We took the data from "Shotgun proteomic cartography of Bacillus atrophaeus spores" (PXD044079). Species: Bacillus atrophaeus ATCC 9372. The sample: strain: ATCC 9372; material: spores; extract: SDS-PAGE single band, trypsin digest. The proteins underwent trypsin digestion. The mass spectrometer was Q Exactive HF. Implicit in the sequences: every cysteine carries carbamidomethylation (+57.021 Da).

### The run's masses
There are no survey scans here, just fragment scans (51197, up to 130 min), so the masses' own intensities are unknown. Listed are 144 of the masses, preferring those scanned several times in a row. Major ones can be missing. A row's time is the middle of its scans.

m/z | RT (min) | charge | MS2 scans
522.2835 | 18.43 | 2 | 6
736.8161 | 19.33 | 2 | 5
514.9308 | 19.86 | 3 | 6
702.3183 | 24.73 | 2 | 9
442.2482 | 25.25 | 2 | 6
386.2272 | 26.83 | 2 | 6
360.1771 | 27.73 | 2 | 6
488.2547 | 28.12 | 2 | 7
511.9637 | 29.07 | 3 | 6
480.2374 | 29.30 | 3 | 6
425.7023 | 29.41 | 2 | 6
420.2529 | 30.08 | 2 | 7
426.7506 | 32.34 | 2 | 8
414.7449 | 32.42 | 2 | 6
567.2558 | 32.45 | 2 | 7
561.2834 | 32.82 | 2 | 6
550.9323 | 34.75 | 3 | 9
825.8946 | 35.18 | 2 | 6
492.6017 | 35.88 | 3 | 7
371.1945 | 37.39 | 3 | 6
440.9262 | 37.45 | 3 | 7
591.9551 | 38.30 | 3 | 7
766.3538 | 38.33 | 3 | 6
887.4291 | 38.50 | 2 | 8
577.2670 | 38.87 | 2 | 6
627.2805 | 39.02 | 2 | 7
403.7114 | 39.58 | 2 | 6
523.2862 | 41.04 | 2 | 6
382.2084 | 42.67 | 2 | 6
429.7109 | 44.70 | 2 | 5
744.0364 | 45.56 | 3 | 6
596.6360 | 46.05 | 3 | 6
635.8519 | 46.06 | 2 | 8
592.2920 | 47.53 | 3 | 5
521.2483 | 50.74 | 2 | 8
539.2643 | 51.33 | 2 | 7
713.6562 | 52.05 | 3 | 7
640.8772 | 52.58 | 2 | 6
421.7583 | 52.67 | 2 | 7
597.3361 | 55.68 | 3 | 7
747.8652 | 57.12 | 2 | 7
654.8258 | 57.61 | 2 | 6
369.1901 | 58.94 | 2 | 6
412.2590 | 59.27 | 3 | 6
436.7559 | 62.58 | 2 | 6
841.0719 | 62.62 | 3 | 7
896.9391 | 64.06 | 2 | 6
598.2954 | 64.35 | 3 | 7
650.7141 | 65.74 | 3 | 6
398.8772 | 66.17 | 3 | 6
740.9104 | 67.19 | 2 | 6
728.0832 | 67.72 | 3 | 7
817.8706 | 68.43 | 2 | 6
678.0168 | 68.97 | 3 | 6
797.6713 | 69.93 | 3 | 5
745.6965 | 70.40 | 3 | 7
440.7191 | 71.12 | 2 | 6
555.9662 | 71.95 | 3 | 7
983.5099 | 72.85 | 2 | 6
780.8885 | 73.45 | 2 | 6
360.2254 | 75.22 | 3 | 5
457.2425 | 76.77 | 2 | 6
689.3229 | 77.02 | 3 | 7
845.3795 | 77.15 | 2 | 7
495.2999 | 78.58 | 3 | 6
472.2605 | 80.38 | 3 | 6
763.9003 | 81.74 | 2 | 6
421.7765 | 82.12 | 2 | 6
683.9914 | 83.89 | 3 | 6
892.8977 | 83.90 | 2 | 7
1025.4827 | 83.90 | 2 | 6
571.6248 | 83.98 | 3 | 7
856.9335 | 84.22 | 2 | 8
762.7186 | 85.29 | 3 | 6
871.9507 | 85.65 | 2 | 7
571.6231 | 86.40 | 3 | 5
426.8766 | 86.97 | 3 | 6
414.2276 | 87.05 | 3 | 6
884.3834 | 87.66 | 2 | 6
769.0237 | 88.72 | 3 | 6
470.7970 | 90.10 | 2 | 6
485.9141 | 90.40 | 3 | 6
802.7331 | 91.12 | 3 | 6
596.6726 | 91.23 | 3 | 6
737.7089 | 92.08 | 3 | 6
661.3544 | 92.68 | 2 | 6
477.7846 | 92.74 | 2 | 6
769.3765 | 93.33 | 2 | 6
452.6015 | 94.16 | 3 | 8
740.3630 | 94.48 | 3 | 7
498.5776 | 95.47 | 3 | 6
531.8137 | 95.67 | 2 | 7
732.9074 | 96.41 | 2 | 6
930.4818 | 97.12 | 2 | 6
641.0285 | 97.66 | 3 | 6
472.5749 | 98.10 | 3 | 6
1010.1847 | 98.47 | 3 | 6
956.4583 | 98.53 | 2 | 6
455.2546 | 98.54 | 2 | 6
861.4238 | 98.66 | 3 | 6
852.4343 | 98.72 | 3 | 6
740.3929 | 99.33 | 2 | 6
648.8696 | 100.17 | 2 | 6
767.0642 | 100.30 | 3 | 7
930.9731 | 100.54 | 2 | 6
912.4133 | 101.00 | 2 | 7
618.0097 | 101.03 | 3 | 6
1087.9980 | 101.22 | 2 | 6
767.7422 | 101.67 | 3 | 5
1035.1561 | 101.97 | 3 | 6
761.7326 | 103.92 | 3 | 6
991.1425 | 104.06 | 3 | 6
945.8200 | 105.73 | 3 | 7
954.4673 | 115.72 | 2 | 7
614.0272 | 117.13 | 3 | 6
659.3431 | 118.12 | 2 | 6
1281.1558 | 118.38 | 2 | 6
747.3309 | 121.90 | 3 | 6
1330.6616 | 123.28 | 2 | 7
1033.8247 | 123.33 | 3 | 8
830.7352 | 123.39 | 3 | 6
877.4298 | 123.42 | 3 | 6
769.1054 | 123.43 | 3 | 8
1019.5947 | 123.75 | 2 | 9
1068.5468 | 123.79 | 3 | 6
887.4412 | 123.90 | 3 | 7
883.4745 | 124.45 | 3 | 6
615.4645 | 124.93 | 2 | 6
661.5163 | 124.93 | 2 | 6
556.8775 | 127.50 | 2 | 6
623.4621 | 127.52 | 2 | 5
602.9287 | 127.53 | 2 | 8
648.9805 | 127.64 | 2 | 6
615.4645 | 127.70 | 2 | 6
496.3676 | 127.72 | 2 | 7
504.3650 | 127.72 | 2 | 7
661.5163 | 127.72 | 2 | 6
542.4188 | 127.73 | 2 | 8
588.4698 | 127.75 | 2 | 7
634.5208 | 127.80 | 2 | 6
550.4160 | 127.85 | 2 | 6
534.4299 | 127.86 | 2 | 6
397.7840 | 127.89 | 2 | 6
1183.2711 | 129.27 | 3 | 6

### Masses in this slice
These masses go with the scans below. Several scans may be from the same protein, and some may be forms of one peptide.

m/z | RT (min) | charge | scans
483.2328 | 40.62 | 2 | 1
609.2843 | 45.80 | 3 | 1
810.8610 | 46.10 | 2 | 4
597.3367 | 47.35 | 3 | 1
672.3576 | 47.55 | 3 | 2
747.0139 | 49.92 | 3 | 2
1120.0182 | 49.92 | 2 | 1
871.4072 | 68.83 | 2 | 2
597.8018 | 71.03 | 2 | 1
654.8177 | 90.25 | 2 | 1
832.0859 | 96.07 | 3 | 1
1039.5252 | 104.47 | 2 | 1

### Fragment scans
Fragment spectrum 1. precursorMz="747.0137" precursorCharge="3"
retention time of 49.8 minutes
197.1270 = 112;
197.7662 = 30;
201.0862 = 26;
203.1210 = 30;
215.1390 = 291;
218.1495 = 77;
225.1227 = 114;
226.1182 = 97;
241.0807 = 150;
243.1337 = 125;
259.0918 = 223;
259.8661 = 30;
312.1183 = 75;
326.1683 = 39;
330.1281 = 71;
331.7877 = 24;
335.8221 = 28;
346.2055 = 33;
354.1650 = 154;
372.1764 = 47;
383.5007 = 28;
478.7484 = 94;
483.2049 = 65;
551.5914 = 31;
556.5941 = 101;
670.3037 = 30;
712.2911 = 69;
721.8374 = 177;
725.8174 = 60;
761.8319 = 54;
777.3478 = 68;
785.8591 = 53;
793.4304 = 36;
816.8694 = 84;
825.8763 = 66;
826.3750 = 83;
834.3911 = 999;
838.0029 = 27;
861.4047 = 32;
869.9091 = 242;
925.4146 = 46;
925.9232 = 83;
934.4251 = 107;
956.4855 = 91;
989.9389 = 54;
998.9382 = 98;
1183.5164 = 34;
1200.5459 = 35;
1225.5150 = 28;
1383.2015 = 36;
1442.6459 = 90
Top hit: ELEEAPQGGQEDYRQYQAK
Est. probability: 99%
Peak identities: 201.09 = int. EA, 215.14 = a2, 218.15 = y2, 225.12 = b2-18, 226.12 = int. PQ, 241.08 = int. EE-18, 243.13 = b2, 259.09 = int. EE, 312.12 = int. EEA-18, 330.13 = int. EEA, 346.21 = y3, 354.17 = b3-18, 372.18 = b3, 478.75 = y7^2+, 483.20 = b4-18, 721.84 = y12^2+, 777.35 = y13-17^2+, 785.86 = y13^2+, 793.43 = y6, 825.88 = y14-17^2+, 826.38 = y14-17^2+ isotope, 834.39 = y14^2+, 861.40 = y15-17^2+, 869.91 = y15^2+, 925.41 = y16-18^2+, 925.92 = y16-17^2+, 934.43 = y16^2+, 956.49 = y7, 989.94 = y17-18^2+, 998.94 = y17^2+, 1183.52 = y9-17, 1200.55 = y9, 1442.65 = y12

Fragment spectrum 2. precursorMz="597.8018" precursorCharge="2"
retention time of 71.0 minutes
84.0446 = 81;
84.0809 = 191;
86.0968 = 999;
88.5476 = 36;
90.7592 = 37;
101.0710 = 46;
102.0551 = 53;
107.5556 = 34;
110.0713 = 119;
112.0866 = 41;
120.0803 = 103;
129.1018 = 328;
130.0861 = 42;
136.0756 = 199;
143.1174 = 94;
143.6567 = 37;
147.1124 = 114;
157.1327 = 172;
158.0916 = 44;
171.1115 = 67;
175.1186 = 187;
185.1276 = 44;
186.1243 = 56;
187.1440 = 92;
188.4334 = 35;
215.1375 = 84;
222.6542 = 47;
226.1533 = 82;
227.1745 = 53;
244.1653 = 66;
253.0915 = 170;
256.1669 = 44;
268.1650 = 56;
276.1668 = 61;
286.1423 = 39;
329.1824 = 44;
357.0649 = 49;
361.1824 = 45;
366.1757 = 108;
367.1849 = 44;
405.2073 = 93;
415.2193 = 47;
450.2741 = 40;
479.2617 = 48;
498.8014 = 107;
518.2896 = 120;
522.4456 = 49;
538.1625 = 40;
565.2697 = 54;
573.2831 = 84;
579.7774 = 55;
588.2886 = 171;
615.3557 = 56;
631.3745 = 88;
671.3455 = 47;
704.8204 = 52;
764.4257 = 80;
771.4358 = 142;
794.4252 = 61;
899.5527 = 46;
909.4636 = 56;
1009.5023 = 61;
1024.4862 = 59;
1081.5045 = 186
Top hit: IGDDYLLNGSK
Est. probability: 99%
Peak identities: 84.08 = immonium K-17, 86.10 = immonium L/I, 129.10 = y1-18, 130.09 = y1-17, 136.08 = immonium Y, 143.12 = a2, 147.11 = y1, 171.11 = b2, 286.14 = b3, 405.21 = y4, 518.29 = y5, 631.37 = y6, 909.46 = y8, 1024.49 = y9, 1081.50 = y10

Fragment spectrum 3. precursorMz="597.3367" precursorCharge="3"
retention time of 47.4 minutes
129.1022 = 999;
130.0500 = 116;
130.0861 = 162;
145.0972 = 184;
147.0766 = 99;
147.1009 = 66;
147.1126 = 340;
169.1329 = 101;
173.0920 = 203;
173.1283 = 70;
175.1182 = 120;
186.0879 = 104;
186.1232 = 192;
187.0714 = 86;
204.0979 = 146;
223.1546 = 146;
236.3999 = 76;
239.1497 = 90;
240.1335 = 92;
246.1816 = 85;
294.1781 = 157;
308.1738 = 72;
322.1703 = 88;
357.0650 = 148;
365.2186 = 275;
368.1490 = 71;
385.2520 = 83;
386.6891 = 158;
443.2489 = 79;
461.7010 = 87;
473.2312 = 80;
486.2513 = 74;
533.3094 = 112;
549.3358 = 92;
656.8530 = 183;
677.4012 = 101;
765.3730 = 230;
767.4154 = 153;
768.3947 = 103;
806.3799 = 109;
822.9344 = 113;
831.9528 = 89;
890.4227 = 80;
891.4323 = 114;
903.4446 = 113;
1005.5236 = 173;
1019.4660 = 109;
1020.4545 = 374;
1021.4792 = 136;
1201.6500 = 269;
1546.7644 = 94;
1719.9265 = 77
Top hit: KQFGKPVAEQQAIAFK
Est. probability: 99%
Peak identities: 129.10 = y1-18, 130.09 = y1-17, 147.11 = y1, 239.15 = b2-18, 240.13 = b2-17, 294.18 = y2, 365.22 = y3, 443.25 = b4-18, 549.34 = y5, 656.85 = b12^2+, 677.40 = y6, 767.42 = y14^2+, 822.93 = y15-17^2+, 1005.52 = y9, 1201.65 = y11

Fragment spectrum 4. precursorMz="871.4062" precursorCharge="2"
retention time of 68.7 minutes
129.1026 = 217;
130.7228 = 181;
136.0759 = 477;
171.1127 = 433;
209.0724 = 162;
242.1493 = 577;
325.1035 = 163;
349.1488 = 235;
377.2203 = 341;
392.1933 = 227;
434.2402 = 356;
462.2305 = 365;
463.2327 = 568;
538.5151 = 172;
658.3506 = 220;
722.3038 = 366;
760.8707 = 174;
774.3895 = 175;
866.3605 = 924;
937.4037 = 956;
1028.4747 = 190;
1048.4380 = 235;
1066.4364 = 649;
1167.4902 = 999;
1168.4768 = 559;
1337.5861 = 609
Top hit: IGAYGLTEAGSGSDAGGMK
Est. probability: 99%
Peak identities: 129.10 = y1-18, 136.08 = immonium Y, 171.11 = b2, 242.15 = b3, 349.15 = int. GAYG, 392.19 = y4, 462.23 = b5, 463.23 = y5, 658.35 = b7-18, 722.30 = y8, 866.36 = y10, 937.40 = y11, 1048.44 = y12-18, 1066.44 = y12, 1167.49 = y13, 1337.59 = y15

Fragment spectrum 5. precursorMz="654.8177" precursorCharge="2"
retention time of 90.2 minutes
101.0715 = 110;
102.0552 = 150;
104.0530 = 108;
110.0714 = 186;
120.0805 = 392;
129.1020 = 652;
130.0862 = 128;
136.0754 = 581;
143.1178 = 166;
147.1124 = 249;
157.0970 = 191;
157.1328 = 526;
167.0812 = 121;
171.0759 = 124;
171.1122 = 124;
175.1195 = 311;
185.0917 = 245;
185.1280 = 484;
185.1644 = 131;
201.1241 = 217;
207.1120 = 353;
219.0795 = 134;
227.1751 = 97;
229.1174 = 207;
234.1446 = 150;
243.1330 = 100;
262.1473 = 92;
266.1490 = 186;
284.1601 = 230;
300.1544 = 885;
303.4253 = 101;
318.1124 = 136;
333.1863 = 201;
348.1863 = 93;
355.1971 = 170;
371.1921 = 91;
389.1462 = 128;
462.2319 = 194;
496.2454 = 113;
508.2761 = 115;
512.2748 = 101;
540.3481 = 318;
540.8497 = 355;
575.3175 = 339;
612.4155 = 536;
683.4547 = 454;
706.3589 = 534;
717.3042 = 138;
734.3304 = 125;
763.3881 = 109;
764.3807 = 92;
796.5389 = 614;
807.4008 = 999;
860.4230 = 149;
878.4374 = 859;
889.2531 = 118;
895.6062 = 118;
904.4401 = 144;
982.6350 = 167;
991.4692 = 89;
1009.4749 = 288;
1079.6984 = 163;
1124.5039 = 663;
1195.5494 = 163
Top hit: LADMATMIEASR
Est. probability: 99%
Peak identities: 102.06 = immonium E, 104.05 = immonium M, 157.13 = a2, 175.12 = y1, 185.13 = b2, 243.13 = int. IE, 262.15 = y2, 300.15 = b3, 318.11 = int. ADM, 333.19 = y3, 389.15 = int. ADMA, 462.23 = y4, 496.25 = y9-18^2+, 575.32 = y5, 706.36 = y6, 734.33 = b7, 807.40 = y7, 860.42 = y8-18, 878.44 = y8, 991.47 = y9-18, 1009.47 = y9, 1124.50 = y10, 1195.55 = y11

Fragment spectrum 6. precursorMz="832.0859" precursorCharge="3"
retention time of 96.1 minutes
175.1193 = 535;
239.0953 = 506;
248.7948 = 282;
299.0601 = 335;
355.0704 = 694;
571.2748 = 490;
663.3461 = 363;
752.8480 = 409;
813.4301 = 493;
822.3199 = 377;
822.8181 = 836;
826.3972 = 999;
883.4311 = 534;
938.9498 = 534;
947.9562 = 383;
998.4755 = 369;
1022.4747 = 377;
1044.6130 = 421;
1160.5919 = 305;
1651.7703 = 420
Top hit: VTTEAVQIFGGYGYTKDYPVER with an M+1 precursor
Est. probability: 60%
Peak identities: 175.12 = y1, 663.35 = y5, 752.85 = y13^2+, 826.40 = y14^2+, 1651.77 = y14

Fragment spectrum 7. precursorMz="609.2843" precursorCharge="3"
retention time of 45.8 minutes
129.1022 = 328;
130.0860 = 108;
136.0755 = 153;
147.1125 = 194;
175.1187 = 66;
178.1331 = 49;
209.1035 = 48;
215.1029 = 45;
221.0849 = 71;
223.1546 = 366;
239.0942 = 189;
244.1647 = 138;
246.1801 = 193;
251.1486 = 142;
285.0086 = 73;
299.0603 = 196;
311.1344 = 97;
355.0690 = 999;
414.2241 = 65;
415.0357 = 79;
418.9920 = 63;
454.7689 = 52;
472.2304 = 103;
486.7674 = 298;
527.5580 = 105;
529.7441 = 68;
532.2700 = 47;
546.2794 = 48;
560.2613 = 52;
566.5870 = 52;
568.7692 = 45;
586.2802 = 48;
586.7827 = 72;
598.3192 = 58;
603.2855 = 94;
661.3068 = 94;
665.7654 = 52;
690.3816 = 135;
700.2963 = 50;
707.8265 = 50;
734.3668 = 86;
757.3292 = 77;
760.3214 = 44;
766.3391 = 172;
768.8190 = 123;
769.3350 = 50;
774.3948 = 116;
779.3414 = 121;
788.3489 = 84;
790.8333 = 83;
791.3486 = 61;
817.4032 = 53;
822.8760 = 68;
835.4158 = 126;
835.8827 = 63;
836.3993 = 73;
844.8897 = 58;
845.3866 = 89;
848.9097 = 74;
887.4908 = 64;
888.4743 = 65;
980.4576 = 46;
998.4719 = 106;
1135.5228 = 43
Top hit: HIGTPHEVLEEGQDVK and a calcium ion in place of two protons (+37.947 Da), position not fixed by the fragments
Est. probability: 40%
Peak identities: 129.10 = y1-18, 130.09 = y1-17, 147.11 = y1, 223.15 = a2, 246.18 = y2, 251.15 = b2, 779.34 = y14-18^2+, 788.35 = y14^2+, 790.83 = b14^2+, 835.88 = y15-18^2+, 844.89 = y15^2+, 845.39 = y15^2+ isotope

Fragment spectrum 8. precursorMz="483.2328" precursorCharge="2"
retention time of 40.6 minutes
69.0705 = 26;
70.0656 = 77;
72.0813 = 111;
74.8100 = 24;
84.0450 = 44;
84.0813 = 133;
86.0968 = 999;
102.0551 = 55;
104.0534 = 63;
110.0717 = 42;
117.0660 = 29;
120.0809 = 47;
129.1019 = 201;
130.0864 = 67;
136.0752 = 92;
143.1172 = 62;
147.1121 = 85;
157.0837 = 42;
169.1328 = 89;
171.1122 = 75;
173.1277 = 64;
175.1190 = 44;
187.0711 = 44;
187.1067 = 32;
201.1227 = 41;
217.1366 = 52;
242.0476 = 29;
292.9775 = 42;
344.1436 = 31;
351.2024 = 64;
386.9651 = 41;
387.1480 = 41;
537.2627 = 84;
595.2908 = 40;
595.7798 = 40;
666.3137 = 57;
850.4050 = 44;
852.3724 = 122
Top hit: LGEEGEGFK
Est. probability: 99%
Peak identities: 84.05 = immonium E-18, 84.08 = immonium K-17, 86.10 = immonium L/I, 102.06 = immonium E, 120.08 = immonium F, 129.10 = y1-18, 130.09 = y1-17, 143.12 = a2, 147.11 = y1, 171.11 = b2, 187.07 = int. GE, 351.20 = y3, 537.26 = y5, 666.31 = y6, 852.37 = y8

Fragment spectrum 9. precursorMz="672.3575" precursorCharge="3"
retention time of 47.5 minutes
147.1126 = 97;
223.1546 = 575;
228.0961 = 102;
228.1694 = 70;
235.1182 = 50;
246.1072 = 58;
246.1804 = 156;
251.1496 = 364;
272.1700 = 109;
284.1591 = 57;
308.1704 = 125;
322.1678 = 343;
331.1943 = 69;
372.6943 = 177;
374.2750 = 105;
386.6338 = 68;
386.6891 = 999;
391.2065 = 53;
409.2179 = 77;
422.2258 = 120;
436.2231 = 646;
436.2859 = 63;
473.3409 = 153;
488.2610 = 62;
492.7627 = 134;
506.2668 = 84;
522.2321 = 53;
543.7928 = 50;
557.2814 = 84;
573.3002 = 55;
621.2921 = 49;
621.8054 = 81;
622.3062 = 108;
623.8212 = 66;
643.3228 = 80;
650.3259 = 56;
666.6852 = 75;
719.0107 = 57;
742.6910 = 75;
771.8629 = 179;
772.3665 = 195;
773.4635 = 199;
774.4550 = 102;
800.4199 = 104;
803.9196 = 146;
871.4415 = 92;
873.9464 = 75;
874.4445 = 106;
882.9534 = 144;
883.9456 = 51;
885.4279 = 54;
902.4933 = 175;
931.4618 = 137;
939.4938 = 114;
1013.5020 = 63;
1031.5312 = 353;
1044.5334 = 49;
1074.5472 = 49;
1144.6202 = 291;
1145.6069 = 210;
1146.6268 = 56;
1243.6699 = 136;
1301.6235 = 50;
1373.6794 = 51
Top hit: HIGTPHEVLEEGQDVKVK
Est. probability: 99%
Peak identities: 147.11 = y1, 223.15 = a2, 228.17 = y2-18, 235.12 = int. PH, 246.18 = y2, 251.15 = b2, 308.17 = b3, 322.17 = b6^2+, 374.28 = y3, 386.69 = b7^2+, 391.21 = b4-18, 409.22 = b4, 436.22 = b8^2+, 473.34 = y4, 488.26 = b5-18, 492.76 = b9^2+, 506.27 = b5, 557.28 = b10^2+, 621.81 = b11^2+, 622.31 = b11^2+ isotope, 643.32 = b6, 650.33 = b12^2+, 666.69 = precursor-17^3+, 771.86 = b14^2+, 772.37 = b7, 773.46 = y7, 803.92 = y14^2+, 871.44 = b8, 873.95 = y16-18^2+, 874.44 = y16-17^2+, 882.95 = y16^2+, 885.43 = b16^2+, 902.49 = y8, 939.49 = y17^2+, 1031.53 = y9, 1144.62 = y10, 1243.67 = y11

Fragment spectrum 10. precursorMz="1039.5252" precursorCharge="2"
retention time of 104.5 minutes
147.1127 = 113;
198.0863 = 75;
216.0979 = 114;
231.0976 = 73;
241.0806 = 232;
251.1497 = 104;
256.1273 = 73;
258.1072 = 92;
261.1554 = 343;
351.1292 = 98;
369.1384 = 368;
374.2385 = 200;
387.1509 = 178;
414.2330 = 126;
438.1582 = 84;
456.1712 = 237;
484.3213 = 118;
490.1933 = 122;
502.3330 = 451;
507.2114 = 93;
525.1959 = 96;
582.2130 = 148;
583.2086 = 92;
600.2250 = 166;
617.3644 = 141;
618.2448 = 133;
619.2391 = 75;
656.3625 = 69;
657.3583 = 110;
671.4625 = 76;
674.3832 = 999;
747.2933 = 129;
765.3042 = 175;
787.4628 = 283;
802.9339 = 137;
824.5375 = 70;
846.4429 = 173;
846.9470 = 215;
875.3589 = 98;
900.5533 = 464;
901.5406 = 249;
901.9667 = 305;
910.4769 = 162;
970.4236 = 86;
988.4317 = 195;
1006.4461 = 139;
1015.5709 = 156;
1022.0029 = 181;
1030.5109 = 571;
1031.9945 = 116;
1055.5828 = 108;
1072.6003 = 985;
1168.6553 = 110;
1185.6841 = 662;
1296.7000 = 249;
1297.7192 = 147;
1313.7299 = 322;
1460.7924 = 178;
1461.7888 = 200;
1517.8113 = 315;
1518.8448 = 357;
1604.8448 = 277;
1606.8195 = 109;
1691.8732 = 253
Top hit: EEQSSGFQLGDLIGDKLNK
Est. probability: 99%
Peak identities: 147.11 = y1, 198.09 = int. QS-18, 216.10 = int. QS, 231.10 = a2, 241.08 = b2-18, 258.11 = int. EQ, 261.16 = y2, 369.14 = b3-18, 374.24 = y3, 387.15 = b3, 414.23 = int. IGDK, 456.17 = b4-18, 484.32 = y4-18, 502.33 = y4, 600.23 = b6-18, 617.36 = y5, 618.24 = b6, 656.36 = y6-18, 657.36 = y6-17, 674.38 = y6, 747.29 = b7-18, 765.30 = b7, 787.46 = y7, 802.93 = y15^2+, 846.44 = y16^2+, 846.95 = y16^2+ isotope, 875.36 = b8-18, 900.55 = y8, 901.97 = y17-17^2+, 910.48 = y17^2+, 988.43 = b9-18, 1006.45 = b9, 1015.57 = y9, 1030.51 = precursor-18^2+, 1055.58 = y10-17, 1072.60 = y10, 1168.66 = y11-17, 1185.68 = y11, 1296.70 = y12-17, 1313.73 = y12, 1460.79 = y13, 1461.79 = y13 isotope, 1517.81 = y14, 1604.84 = y15, 1691.87 = y16

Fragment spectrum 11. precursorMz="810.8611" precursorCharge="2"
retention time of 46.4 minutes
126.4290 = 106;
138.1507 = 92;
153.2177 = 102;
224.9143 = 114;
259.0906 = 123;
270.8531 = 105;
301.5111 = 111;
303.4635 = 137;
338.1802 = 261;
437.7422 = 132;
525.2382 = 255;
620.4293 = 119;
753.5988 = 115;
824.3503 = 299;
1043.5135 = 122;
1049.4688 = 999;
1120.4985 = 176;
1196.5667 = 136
Compared with scan 1, the neutral mass is about 618.31 Da lighter. Shifted by that mass, divided by the ion's charge: scan 1's y7 to 338.18 (y2 here), y12 to 824.35 (y7 here), y14^2+ to 525.24 (y9^2+ here).
Top hit: ELEEAPQGGQEDYR
Est. probability: 90%
Peak identities: 259.09 = int. EE, 338.18 = y2, 525.24 = y9^2+, 824.35 = y7, 1049.47 = y9, 1120.50 = y10

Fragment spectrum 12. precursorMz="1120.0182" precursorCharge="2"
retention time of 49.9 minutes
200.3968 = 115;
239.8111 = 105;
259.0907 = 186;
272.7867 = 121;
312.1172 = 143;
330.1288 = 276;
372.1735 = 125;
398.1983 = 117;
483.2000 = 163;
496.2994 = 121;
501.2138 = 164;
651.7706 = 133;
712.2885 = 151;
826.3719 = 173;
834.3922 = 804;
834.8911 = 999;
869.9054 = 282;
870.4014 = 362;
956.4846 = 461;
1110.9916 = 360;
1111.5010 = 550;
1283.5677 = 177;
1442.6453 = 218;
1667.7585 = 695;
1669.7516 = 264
The same neutral mass as scan 1, at another charge and at about the same time. Shared peaks include that scan's b3, y7, y12, y14^2+ and y15^2+.
Top hit: ELEEAPQGGQEDYRQYQAK
Est. probability: 90%
Peak identities: 259.09 = int. EE, 312.12 = int. EEA-18, 330.13 = int. EEA, 372.17 = b3, 483.20 = b4-18, 501.21 = b4, 834.39 = y14^2+, 834.89 = y14^2+ isotope, 869.91 = y15^2+, 870.40 = y15^2+ isotope, 956.48 = y7, 1110.99 = precursor-18^2+, 1111.50 = precursor-17^2+, 1442.65 = y12, 1667.76 = y14

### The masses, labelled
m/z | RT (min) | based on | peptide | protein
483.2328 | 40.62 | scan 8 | LGEEGEGFK | Acyl-CoA dehydrogenase (A0ABM5M279)
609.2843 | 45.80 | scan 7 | HIGTPHEVLEEGQDVK, carrying a calcium ion in place of two protons (+37.947 Da) at an undetermined site (only a guess) | rpsA, if the peptide is right
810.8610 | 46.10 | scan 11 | ELEEAPQGGQEDYR | rpsA
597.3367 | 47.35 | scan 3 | KQFGKPVAEQQAIAFK | Acyl-CoA dehydrogenase (A0ABM5M279)
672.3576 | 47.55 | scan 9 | HIGTPHEVLEEGQDVKVK | rpsA
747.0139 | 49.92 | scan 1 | ELEEAPQGGQEDYRQYQAK | rpsA
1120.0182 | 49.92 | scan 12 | ELEEAPQGGQEDYRQYQAK | rpsA
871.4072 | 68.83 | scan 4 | IGAYGLTEAGSGSDAGGMK | Acyl-CoA dehydrogenase (A0ABM5M279)
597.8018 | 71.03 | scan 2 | IGDDYLLNGSK | Acyl-CoA dehydrogenase (A0ABM5M279)
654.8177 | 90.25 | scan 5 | LADMATMIEASR | Acyl-CoA dehydrogenase (A0ABM5M279)
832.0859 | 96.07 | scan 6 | VTTEAVQIFGGYGYTKDYPVER with an M+1 precursor (uncertain) | Acyl-CoA dehydrogenase (A0ABM5M279), if the peptide is right
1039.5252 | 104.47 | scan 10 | EEQSSGFQLGDLIGDKLNK | rpsA

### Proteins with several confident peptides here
- Scans 1, 9, 10, 11 and 12: 4 peptides of 30S ribosomal protein S1 (rpsA, A0ABN3ZBF6). These scans cover residues 309-326 and 343-380 of its 382 residues. Scan 7 may belong here too.
- Scans 2, 3, 4, 5 and 8: 5 peptides of Acyl-CoA dehydrogenase (BATR1942_16545, A0ABM5M279). These scans cover residues 120-138, 144-154, 225-233 and 269-296 of its 379 residues. Scan 6 may belong here too.